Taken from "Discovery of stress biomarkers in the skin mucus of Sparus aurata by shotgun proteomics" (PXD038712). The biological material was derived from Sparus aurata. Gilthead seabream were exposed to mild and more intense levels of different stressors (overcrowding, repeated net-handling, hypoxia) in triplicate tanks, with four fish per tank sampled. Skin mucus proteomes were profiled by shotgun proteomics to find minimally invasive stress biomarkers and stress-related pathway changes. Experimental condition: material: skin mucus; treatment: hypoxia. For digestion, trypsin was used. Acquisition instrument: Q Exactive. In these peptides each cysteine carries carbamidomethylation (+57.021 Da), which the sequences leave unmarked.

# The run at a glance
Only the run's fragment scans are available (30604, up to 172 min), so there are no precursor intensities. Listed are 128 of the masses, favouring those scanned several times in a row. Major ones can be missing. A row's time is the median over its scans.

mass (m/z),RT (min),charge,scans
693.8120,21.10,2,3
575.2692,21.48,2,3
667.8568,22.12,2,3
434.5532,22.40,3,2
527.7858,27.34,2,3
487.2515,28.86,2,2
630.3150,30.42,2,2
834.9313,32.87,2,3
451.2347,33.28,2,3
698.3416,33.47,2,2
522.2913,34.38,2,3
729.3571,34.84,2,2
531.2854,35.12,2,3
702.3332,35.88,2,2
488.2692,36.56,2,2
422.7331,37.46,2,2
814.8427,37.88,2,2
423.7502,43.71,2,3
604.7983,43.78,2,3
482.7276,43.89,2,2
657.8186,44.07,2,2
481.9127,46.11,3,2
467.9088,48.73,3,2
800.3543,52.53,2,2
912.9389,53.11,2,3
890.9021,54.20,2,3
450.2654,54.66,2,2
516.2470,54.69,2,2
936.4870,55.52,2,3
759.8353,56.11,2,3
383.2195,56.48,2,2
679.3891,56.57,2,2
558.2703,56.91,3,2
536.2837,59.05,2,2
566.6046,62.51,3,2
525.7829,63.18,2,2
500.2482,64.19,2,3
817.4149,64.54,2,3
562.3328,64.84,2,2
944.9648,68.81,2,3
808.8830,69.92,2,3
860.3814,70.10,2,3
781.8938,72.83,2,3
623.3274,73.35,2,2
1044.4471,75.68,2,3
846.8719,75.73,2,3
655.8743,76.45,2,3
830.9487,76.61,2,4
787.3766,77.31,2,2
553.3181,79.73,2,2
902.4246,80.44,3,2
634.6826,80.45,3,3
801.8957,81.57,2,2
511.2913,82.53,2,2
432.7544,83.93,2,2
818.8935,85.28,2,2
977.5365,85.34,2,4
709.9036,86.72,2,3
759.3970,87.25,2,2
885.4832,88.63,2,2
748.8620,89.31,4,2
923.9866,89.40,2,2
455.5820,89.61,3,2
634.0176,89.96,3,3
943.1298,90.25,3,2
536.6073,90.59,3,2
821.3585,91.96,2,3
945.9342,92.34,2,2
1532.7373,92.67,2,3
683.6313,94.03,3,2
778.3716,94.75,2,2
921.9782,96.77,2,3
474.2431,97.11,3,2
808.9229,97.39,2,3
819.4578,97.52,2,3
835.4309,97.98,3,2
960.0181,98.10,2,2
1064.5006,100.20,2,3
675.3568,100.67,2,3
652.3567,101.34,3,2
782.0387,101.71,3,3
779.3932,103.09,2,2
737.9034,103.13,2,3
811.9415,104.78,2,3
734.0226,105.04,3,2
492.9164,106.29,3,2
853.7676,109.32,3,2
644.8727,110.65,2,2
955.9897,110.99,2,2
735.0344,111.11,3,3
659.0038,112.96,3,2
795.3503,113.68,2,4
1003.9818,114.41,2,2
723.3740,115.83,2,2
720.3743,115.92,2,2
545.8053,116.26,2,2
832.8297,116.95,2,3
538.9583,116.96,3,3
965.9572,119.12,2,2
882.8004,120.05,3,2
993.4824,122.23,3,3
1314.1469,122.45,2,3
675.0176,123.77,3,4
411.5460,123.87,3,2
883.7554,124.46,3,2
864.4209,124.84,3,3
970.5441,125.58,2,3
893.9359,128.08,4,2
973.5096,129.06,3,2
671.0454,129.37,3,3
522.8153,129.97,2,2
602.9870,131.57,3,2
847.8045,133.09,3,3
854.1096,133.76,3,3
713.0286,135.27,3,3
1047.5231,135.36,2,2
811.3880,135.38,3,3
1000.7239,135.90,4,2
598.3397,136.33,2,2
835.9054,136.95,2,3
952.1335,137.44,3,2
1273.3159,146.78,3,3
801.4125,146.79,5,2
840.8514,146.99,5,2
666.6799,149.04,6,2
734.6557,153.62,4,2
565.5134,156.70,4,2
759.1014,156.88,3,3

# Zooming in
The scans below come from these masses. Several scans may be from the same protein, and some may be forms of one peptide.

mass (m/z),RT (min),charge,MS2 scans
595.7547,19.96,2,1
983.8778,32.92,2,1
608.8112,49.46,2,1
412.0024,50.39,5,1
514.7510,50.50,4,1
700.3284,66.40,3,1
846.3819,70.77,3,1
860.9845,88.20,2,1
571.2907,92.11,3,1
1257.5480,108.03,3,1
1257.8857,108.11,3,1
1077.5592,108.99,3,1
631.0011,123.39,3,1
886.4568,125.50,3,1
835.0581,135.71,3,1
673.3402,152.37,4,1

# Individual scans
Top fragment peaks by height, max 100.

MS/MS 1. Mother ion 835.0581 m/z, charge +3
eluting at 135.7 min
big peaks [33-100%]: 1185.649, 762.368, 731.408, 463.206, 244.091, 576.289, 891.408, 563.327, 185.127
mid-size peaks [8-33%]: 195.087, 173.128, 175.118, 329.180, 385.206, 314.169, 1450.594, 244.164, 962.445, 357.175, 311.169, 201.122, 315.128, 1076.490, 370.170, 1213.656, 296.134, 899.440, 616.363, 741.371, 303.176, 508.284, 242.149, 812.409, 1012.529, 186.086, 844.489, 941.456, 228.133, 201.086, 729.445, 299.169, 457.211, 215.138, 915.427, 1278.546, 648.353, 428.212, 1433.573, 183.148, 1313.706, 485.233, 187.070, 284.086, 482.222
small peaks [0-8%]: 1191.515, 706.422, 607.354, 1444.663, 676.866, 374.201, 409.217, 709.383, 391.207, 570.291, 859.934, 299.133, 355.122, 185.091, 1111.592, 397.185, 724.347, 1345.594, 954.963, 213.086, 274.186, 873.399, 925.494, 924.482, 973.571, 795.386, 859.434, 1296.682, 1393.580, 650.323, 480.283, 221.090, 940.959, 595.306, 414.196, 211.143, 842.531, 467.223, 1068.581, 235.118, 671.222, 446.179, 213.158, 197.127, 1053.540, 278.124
Leading candidate: ALEALNEALQGDSDNAEWLCQR
Chance of being right: 99%
Protein: SGT1 homolog, MIS12 kinetochore complex assembly cochaperone (SUGT1, A0A671WQ40)
Fragment ions: y5 = 762.368, y3 = 463.206, y4 = 576.289, y6 = 891.408, b2 = 185.127, y1 = 175.118, b4 = 385.206, b3 = 314.169, y12 = 1450.594, y7 = 962.445, internal LNE = 357.175, internal NEA = 315.128, y8 = 1076.490, b7 = 741.371, y2 = 303.176, b8 = 812.409, internal ALN = 299.169, y10 = 1278.546, internal EALN = 428.212, y12-NH3 = 1433.573, y9 = 1191.515, b7-NH3 = 724.347, y6-H2O = 873.399, b9 = 925.494, b8-NH3 = 795.386, y11 = 1393.580, b5-H2O = 480.283, b6-NH3 = 595.306, internal LQGD = 414.196, y3-NH3 = 446.179

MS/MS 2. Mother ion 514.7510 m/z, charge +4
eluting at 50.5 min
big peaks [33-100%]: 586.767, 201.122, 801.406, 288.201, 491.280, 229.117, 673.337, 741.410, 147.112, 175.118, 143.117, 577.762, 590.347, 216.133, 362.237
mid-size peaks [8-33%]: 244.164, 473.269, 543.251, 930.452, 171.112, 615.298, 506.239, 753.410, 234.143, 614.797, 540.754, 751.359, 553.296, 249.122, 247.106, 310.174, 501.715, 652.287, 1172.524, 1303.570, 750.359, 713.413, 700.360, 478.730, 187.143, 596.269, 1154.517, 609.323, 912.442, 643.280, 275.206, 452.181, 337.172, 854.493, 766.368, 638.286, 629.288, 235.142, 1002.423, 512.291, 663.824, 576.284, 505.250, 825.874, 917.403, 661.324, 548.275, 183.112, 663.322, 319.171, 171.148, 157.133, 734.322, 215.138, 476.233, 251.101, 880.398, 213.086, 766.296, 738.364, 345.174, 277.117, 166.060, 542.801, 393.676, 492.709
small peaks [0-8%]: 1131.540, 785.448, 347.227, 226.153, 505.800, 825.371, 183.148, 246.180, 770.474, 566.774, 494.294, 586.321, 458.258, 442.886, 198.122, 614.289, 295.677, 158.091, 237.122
Leading candidate: AVVHYRDDESMYVESKK
Chance of being right: 99%
Protein: Arp2/3 complex 34 kDa subunit (ARPC2, A0A671WW86)
Fragment ions: b10^2 = 586.767, y4 = 491.280, y1 = 147.112, a2 = 143.117, b10-H2O^2 = 577.762, y5 = 590.347, y3 = 362.237, y4-H2O = 473.269, b9^2 = 543.251, b2 = 171.112, y6 = 753.410, b11^2 = 652.287, b10 = 1172.524, b11 = 1303.570, b8^2 = 478.730, y14^3 = 596.269, b10-H2O = 1154.517, b11-H2O^2 = 643.280, y2 = 275.206, y15^3 = 629.288, y13^2+i = 825.874, internal ESK = 345.174, y13^2 = 825.371, y5^2 = 295.677

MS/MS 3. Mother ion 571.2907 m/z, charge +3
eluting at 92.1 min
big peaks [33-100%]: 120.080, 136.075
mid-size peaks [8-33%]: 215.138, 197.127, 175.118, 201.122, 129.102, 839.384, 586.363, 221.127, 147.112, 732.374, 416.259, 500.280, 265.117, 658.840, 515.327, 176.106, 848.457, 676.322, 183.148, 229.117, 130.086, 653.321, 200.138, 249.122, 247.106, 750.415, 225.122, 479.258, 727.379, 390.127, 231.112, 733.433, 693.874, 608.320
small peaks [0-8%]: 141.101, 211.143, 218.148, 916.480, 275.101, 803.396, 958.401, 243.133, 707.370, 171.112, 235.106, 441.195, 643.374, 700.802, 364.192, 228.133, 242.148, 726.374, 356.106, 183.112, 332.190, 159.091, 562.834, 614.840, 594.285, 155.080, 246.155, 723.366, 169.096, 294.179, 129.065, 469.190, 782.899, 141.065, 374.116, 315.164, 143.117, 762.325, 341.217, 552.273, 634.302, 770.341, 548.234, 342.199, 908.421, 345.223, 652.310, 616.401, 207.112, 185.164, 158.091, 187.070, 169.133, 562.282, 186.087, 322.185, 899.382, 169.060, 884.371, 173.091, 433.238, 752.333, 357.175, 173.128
Leading candidate: FTFTSEPTIEDIRR
Chance of being right: 90%
Protein: dCTP pyrophosphatase 1 (DCTPP1, A0A671YXT3)
Fragment ions: immonium F = 120.080, y1 = 175.118, a2 = 221.127, y12^2 = 732.374, y8^2 = 500.280, y11^2 = 658.840, b2 = 249.122, b2-H2O = 231.112, y10^2 = 608.320, y12-H2O^2 = 723.366, y13^2 = 782.899, y1-NH3 = 158.091
Probably mixed in: EEDIQFLYNENTAK/3 at m/z 571.94, with y1 = 147.112, y2 = 218.148, b3 = 374.116, y4 = 433.238, y5 = 562.282, y6 = 676.322, b6 = 762.325, y7 = 839.384

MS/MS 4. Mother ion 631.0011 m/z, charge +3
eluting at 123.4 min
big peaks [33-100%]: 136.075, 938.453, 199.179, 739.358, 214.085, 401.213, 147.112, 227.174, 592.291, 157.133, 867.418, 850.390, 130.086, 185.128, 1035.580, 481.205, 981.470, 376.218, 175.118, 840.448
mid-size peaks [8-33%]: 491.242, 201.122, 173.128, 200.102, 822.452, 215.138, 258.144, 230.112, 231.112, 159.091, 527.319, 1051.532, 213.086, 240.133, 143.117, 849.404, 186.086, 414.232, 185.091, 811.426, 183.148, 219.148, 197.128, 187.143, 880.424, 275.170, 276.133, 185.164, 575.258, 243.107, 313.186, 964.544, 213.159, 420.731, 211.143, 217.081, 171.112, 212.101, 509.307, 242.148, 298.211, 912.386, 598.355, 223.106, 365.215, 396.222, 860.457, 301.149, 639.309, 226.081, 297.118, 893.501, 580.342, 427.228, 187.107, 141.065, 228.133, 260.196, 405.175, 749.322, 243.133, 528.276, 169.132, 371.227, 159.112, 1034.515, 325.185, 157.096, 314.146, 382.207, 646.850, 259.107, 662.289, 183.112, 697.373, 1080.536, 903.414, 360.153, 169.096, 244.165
Leading candidate: LAQTLANQLAQFTDTQK
Chance of being right: 99%
Protein: AH domain-containing protein (LOC115590491, A0A671TR84)
Fragment ions: y8 = 938.453, y6 = 739.358, y1 = 147.112, y5 = 592.291, a2 = 157.133, y7 = 867.418, y7-NH3 = 850.390, y1-NH3 = 130.086, b2 = 185.128, y3 = 376.218, b8 = 840.448, y4 = 491.242, y2-NH3 = 258.144, b5 = 527.319, y9 = 1051.532, y7-H2O = 849.404, b4 = 414.232, y2 = 275.170, b3 = 313.186, b5-H2O = 509.307, b6 = 598.355, b4-H2O = 396.222, internal AQT = 301.149, b6-H2O = 580.342, internal LANQ = 427.228, y9-NH3 = 1034.515, internal ANQ = 314.146

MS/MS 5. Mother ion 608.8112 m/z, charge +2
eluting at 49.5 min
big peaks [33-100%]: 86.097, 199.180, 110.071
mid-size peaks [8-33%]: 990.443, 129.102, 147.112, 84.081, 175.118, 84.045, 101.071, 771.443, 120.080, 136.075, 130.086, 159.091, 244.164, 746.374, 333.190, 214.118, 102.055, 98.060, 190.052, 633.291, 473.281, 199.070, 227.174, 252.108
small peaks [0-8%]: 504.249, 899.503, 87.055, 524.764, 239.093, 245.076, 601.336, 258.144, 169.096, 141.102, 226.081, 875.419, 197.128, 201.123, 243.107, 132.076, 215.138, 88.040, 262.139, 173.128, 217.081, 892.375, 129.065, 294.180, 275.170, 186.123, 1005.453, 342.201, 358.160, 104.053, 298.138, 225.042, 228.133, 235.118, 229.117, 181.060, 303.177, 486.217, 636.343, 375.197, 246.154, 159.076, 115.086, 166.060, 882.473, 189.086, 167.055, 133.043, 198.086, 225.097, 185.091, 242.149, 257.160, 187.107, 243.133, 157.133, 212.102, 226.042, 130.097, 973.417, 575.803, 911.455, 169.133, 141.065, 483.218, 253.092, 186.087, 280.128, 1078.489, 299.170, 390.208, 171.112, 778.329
Leading candidate: LIDELENSQR
Chance of being right: 99%
Protein: Kinesin family member 21A (KIF21A, A0A671UFZ9)
Fragment ions: immonium L/I = 86.097, a2 = 199.180, y8 = 990.443, y1 = 175.118, immonium E-H2O = 84.045, immonium Q = 101.071, y6 = 746.374, immonium E = 102.055, y5 = 633.291, b2 = 227.174, y4 = 504.249, immonium N = 87.055, y7 = 875.419, immonium D = 88.040, b3 = 342.201, internal IDE = 358.160, y2 = 303.177, internal ELEN = 486.217, y8-NH3 = 973.417, y3 = 390.208

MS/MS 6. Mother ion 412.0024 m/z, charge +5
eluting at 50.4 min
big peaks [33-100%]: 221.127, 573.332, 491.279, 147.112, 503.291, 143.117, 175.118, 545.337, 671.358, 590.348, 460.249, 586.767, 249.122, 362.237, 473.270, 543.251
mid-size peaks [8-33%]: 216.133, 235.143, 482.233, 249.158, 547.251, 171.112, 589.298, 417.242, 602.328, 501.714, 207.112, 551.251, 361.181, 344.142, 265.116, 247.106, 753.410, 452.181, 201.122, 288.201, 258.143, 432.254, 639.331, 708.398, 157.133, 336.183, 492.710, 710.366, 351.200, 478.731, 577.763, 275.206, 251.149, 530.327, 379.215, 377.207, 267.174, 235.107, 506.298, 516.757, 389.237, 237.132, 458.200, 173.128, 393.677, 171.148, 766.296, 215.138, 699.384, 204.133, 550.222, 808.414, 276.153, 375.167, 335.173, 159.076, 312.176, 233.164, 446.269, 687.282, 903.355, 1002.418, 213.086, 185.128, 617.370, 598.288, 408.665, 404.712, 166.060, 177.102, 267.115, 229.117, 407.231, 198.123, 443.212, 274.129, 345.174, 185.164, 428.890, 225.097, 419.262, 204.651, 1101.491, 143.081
Same neutral mass as scan 2, at another charge and at about the same time. Recurring here: that scan's b9^2, b10^2, y1, y2, y3, y4, y5 and y6.
Leading candidate: AVVHYRDDESMYVESKK
Chance of being right: 99%
Protein: Arp2/3 complex 34 kDa subunit (ARPC2, A0A671WW86)
Fragment ions: y4 = 491.279, y1 = 147.112, a2 = 143.117, y5 = 590.348, b10^2 = 586.767, y3 = 362.237, y4-H2O = 473.270, b9^2 = 543.251, b2 = 171.112, y6 = 753.410, b8^2 = 478.731, b10-H2O^2 = 577.763, y2 = 275.206, y6^2 = 377.207, internal YRDD = 550.222, internal ESK = 345.174

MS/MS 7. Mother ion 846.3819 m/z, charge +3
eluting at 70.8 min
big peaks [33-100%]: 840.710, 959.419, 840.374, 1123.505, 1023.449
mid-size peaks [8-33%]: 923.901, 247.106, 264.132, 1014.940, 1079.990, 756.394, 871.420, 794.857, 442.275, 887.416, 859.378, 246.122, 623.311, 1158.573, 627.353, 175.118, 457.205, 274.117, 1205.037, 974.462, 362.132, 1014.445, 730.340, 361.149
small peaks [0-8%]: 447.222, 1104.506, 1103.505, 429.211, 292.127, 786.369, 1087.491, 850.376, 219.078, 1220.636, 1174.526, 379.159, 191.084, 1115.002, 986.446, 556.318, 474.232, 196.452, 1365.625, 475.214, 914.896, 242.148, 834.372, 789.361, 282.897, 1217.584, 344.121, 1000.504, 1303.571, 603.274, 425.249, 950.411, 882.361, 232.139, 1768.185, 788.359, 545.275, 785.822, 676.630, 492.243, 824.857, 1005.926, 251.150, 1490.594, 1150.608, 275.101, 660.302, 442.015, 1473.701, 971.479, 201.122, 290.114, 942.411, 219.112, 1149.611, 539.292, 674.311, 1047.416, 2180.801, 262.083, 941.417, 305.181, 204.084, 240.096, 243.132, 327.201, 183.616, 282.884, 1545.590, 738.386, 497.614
Leading candidate: QYSLQAEEERESTDDEANPLGR
Chance of being right: 99%
Protein: E3 ubiquitin-protein ligase (TRIP12, A0A671XKT8)
Fragment ions: parent-NH3^3 = 840.710, y17^2 = 959.419, parent-H2O^3 = 840.374, y20^2 = 1123.505, y18^2 = 1023.449, y16^2 = 923.901, a2 = 264.132, y18-NH3^2 = 1014.940, y19^2 = 1079.990, y7 = 756.394, y8 = 871.420, y14^2 = 794.857, y4 = 442.275, y15^2 = 859.378, y6 = 627.353, y1 = 175.118, b2-H2O = 274.117, y21^2 = 1205.037, b3-NH3 = 362.132, y18-H2O^2 = 1014.445, y13^2 = 730.340, b3-H2O = 361.149, b2 = 292.127, y10 = 1087.491, y15-H2O^2 = 850.376, y11 = 1174.526, b3 = 379.159, y20-NH3^2 = 1115.002, y9 = 986.446, y5 = 556.318, b4-H2O = 474.232, b4-NH3 = 475.214, y16-H2O^2 = 914.896, internal LQ = 242.148, y12 = 1303.571, b5-NH3 = 603.274, y4-NH3 = 425.249, y17-H2O^2 = 950.411, b15-H2O^2 = 882.361, y2 = 232.139, b4 = 492.243, b14-H2O^2 = 824.857, b2-NH3 = 275.101, internal SL = 201.122, y5-NH3 = 539.292, b6-NH3 = 674.311, y7-H2O = 738.386

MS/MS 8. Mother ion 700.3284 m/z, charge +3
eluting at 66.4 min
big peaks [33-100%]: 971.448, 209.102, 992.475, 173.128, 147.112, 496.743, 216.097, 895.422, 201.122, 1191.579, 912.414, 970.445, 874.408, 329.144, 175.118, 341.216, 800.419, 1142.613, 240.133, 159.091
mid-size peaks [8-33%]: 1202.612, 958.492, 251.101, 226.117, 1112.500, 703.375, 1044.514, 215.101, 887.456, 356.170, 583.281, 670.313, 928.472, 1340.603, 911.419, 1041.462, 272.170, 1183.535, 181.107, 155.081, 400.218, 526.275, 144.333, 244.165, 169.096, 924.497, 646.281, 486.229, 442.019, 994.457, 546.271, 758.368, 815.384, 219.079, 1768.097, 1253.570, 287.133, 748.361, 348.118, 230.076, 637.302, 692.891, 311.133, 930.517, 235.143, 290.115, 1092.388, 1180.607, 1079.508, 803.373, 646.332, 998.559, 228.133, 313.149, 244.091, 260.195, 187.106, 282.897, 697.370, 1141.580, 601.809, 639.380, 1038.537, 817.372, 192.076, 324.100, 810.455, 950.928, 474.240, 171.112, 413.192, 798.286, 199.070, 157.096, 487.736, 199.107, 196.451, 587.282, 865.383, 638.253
Leading candidate: LSGSDWLSSSSPPQSPDHSK
Chance of being right: 99%
Protein: FHF complex subunit HOOK interacting protein 2 (FHIP2A, A0A671WT09)
Fragment ions: y9 = 992.475, a2 = 173.128, y1 = 147.112, y9^2 = 496.743, y8 = 895.422, b2 = 201.122, y17-H2O^2 = 912.414, b3-H2O = 240.133, immonium W = 159.091, y5 = 583.281, y6 = 670.313, y13 = 1340.603, b6 = 646.281, y4 = 486.229, y12 = 1253.570, y10 = 1079.508, internal PQS = 313.149, y9-H2O^2 = 487.736

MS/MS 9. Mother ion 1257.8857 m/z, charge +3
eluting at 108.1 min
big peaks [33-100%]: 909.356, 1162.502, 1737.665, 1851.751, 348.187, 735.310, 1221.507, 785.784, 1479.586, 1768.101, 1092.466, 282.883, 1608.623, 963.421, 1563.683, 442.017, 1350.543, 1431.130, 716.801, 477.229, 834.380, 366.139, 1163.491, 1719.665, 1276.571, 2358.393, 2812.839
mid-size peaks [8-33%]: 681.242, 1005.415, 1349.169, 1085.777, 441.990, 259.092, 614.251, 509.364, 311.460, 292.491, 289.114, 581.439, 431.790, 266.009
Leading candidate: KCEESTSSPGVSNSIGEGIIEEEEEEEVEEESNK isolated at M+2
Chance of being right: 90%
Protein: Protein phosphatase methylesterase 1 (PPME1, A0A671X4A4)
Fragment ions: b8 = 909.356, b11 = 1162.502, y14 = 1737.665, y3 = 348.187, y6 = 735.310, y10 = 1221.507, y12 = 1479.586, y9 = 1092.466, y13 = 1608.623, y8 = 963.421, b15 = 1563.683, y11 = 1350.543, y26^2 = 1431.130, b14-H2O^2 = 716.801, y4 = 477.229, y7 = 834.380, y14-H2O = 1719.665, internal EE = 259.092, internal SNS = 289.114

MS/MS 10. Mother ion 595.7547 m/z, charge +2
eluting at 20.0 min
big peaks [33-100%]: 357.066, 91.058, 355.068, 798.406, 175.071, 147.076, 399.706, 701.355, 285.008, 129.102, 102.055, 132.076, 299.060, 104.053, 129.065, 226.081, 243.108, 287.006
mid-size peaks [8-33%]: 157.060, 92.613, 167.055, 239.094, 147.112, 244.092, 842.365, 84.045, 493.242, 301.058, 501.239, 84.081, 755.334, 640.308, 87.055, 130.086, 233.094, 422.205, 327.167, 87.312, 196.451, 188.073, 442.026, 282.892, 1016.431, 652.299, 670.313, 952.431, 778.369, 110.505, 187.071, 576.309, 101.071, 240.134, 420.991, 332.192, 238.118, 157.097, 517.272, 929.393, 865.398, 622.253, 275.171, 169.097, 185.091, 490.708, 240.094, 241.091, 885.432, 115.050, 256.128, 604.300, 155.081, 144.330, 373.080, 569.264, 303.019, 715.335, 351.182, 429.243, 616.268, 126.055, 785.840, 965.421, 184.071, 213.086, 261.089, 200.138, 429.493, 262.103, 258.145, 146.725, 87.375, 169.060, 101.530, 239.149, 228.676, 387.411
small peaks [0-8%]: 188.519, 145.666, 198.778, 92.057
Leading candidate: SSSSSDFAM(ox)QK
Chance of being right: 99%
Protein: PDZ and LIM domain protein 2 (PDLIM2, A0A671U7W3)
Fragment ions: b2 = 175.071, a2 = 147.076, y1-H2O = 129.102, immonium M = 104.053, b2-H2O = 157.060, y1 = 147.112, b3-H2O = 244.092, y7 = 842.365, immonium Q-NH3 = 84.045, y4 = 493.242, immonium K-NH3 = 84.081, y6 = 755.334, y5 = 640.308, y1-NH3 = 130.086, y3 = 422.205, y9 = 1016.431, y9-CH4SO = 952.431, y7-CH4SO = 778.369, y5-CH4SO = 576.309, immonium Q = 101.071, y8 = 929.393, y8-CH4SO = 865.398, y2 = 275.171, y4-CH4SO = 429.243, b3 = 262.103, y2-NH3 = 258.145
Probably mixed in: NQPSAATETSPPSGQGQK/3 at m/z 595.62, with b2 = 243.108, y3 = 332.192, y5 = 517.272, b6 = 569.264, y6 = 604.300, b7 = 670.313, y7 = 701.355, y8 = 798.406

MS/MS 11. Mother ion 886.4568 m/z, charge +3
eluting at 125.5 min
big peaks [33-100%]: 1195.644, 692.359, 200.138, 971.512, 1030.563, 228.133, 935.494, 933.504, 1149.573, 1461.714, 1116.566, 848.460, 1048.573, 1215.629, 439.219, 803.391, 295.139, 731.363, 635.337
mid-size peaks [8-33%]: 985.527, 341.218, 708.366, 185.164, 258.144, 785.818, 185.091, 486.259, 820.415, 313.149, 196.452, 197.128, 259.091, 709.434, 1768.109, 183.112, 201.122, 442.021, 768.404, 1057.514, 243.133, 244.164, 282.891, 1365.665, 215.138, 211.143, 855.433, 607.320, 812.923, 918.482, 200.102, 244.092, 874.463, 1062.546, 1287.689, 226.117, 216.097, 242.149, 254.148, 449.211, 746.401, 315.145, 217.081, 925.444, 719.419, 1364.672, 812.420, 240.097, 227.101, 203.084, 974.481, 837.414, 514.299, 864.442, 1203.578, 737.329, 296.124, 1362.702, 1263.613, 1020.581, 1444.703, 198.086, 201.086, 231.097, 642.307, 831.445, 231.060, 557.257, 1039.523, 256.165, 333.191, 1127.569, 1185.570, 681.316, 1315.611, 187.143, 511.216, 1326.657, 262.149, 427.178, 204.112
Leading candidate: unassigned

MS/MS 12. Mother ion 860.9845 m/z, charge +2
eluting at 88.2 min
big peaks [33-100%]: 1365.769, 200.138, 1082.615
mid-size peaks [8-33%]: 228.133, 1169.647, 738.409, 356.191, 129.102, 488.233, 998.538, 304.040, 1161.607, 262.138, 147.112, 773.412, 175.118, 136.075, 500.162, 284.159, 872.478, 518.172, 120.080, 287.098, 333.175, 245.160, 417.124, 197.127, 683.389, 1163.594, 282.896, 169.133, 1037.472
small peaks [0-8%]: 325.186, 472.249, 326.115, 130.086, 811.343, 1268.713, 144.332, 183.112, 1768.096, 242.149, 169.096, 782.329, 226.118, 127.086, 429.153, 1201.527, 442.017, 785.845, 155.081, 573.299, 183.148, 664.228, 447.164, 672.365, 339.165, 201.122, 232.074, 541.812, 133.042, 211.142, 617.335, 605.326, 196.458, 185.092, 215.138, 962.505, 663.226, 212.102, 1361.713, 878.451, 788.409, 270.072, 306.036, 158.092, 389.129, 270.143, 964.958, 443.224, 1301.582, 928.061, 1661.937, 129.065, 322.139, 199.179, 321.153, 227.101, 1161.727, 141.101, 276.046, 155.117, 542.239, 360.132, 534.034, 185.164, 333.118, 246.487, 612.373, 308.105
Leading candidate: NIQPVSPIVTVTPAER
Chance of being right: 99%
Protein: Protein phosphatase 1 regulatory subunit (ppp1r12c, A0A671TMA3)
Fragment ions: y13 = 1365.769, a2 = 200.138, y10 = 1082.615, b2 = 228.133, y11 = 1169.647, y14-H2O^2 = 738.409, b3 = 356.191, y7 = 773.412, y1 = 175.118, internal PVS = 284.159, y8 = 872.478, internal PV = 197.127, y13^2 = 683.389, internal PV-CO = 169.133, internal QPV = 325.186, y4 = 472.249, y12 = 1268.713, internal VT-H2O = 183.112, internal IQ = 242.149, internal PA = 169.096, internal QP = 226.118, y5 = 573.299, internal PI-CO = 183.148, y6 = 672.365, b3-NH3 = 339.165, internal VT = 201.122, y10^2 = 541.812, internal PI = 211.142, internal SP = 185.092, y1-NH3 = 158.092, internal TPA = 270.143, internal PA-CO = 141.101

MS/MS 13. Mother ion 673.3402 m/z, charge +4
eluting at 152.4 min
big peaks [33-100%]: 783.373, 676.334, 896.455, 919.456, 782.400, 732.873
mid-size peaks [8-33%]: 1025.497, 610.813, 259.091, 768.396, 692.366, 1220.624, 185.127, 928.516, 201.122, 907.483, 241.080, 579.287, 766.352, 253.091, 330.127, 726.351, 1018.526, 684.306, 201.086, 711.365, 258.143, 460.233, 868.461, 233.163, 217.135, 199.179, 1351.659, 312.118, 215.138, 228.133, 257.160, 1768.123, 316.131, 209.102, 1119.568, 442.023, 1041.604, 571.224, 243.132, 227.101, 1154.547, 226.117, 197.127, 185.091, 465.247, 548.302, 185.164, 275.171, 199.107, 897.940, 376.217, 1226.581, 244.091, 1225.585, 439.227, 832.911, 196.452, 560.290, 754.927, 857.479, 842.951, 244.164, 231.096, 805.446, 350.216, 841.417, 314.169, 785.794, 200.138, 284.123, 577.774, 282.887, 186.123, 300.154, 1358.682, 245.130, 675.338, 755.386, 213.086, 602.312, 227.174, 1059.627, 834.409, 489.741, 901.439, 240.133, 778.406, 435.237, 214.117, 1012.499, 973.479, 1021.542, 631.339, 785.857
Leading candidate: not identified

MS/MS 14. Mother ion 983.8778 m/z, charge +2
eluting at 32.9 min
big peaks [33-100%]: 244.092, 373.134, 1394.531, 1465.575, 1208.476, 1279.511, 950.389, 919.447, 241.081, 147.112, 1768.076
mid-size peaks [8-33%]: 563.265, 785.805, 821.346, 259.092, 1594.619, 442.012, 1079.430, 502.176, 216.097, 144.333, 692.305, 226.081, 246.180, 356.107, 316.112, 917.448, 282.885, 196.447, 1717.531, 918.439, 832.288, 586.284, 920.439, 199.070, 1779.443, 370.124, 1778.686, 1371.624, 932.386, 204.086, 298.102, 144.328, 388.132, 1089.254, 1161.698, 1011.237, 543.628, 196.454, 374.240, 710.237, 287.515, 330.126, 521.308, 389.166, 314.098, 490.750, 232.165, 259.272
Leading candidate: NEEEADAEEEEESDDVK
Chance of being right: 99%
Protein: peptidylprolyl isomerase (FKBP15, A0A671YV90)
Fragment ions: b2 = 244.092, b3 = 373.134, y12 = 1394.531, y13 = 1465.575, y10 = 1208.476, y11 = 1279.511, y8 = 950.389, internal EE-H2O = 241.081, y1 = 147.112, y5 = 563.265, y7 = 821.346, internal EE = 259.092, y14 = 1594.619, y9 = 1079.430, b4 = 502.176, a2 = 216.097, y6 = 692.305, b2-H2O = 226.081, y2 = 246.180, b3-NH3 = 356.107, internal EAD = 316.112, internal EEE-H2O = 370.124, y8-H2O = 932.386, internal EAD-H2O = 298.102, internal EEE = 388.132, internal EEA = 330.126

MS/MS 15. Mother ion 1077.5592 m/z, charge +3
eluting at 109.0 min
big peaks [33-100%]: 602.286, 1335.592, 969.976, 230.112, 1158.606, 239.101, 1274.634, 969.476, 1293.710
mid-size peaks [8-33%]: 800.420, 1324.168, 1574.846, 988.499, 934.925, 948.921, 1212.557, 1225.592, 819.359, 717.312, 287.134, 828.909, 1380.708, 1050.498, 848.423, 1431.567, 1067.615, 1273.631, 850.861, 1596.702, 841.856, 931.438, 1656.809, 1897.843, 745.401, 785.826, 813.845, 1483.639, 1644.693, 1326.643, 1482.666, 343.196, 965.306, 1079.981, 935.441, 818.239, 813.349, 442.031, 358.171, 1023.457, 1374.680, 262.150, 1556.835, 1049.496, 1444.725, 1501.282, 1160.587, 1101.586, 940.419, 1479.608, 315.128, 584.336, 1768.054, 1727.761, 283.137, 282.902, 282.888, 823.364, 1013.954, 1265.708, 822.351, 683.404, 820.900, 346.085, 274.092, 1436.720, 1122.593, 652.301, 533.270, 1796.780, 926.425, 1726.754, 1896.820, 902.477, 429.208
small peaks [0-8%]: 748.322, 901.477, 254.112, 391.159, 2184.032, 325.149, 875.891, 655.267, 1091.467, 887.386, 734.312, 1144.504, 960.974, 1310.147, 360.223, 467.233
Leading candidate: TQLQLVVERPEPPSPGQTN(deam)GISTPEQLTGR
Chance of being right: 99%
Protein: PDZ and LIM domain protein 2 (PDLIM2, A0A671U7W3)
Fragment ions: y19^2+i = 969.976, b2 = 230.112, y11 = 1158.606, y24^2 = 1274.634, y19^2 = 969.476, b11 = 1293.710, y7 = 800.420, y25^2 = 1324.168, b14 = 1574.846, y9 = 988.499, internal GQT = 287.134, y16^2 = 828.909, y26^2 = 1380.708, b9 = 1067.615, y12 = 1273.631, y16 = 1656.809, b3 = 343.196, y13 = 1374.680, b14-H2O = 1556.835, y27^2 = 1444.725, y28^2 = 1501.282, y10 = 1101.586, b5 = 584.336, internal PGQ = 283.137, a11 = 1265.708, b6 = 683.404, y8+i = 902.477, y8 = 901.477

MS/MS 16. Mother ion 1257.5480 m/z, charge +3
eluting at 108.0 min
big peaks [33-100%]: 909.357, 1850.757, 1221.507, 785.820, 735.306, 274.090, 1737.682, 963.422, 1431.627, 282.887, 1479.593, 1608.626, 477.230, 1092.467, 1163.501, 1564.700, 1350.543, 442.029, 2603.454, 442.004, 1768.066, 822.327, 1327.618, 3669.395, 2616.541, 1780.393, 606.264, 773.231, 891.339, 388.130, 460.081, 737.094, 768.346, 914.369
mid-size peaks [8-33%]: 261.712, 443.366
Leading candidate: KCEESTSSPGVSNSIGEGIIEEEEEEEVEEESNK isolated at M+1
Chance of being right: 70%
Close rivals: KCEESTSSPGVSN(deam)SIGEGIIEEEEEEEVEEESNK (confidence 15%)
Protein: Protein phosphatase methylesterase 1 (PPME1, A0A671X4A4)
Fragment ions (best match): b8 = 909.357, y15 = 1850.757, y10 = 1221.507, y14 = 1737.682, y8 = 963.422, y12 = 1479.593, y13 = 1608.626, y4 = 477.230, y9 = 1092.467, y11 = 1350.543, b7 = 822.327, y5 = 606.264, b8-H2O = 891.339

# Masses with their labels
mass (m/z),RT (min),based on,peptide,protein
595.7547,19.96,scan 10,SSSSSDFAM(ox)QK,PDLIM2
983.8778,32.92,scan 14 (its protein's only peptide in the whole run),NEEEADAEEEEESDDVK,FKBP15 (rests on one peptide)
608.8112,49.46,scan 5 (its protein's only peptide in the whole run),LIDELENSQR,KIF21A (rests on one peptide)
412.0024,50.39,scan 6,AVVHYRDDESMYVESKK,ARPC2
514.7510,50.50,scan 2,AVVHYRDDESMYVESKK,ARPC2
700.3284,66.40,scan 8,LSGSDWLSSSSPPQSPDHSK,FHIP2A
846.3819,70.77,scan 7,QYSLQAEEERESTDDEANPLGR,TRIP12
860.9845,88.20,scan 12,NIQPVSPIVTVTPAER,ppp1r12c
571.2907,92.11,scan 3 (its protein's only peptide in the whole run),FTFTSEPTIEDIRR,DCTPP1 (rests on one peptide)
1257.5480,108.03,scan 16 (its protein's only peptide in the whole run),KCEESTSSPGVSNSIGEGIIEEEEEEEVEEESNK isolated at M+1 (uncertain),PPME1 (rests on one peptide)
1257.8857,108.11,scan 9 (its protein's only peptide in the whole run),KCEESTSSPGVSNSIGEGIIEEEEEEEVEEESNK isolated at M+2,PPME1 (rests on one peptide)
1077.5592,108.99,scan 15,TQLQLVVERPEPPSPGQTN(deam)GISTPEQLTGR,PDLIM2
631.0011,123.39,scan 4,LAQTLANQLAQFTDTQK,AH domain-containing protein (A0A671TR84)
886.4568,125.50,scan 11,unknown,-
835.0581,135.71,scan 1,ALEALNEALQGDSDNAEWLCQR,SUGT1
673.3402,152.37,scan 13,unknown,-

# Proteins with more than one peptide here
- Scans 10 and 15: 2 peptides of PDZ and LIM domain protein 2 (PDLIM2, A0A671U7W3). These scans cover residues 74-103 and 217-227 of its 366 residues.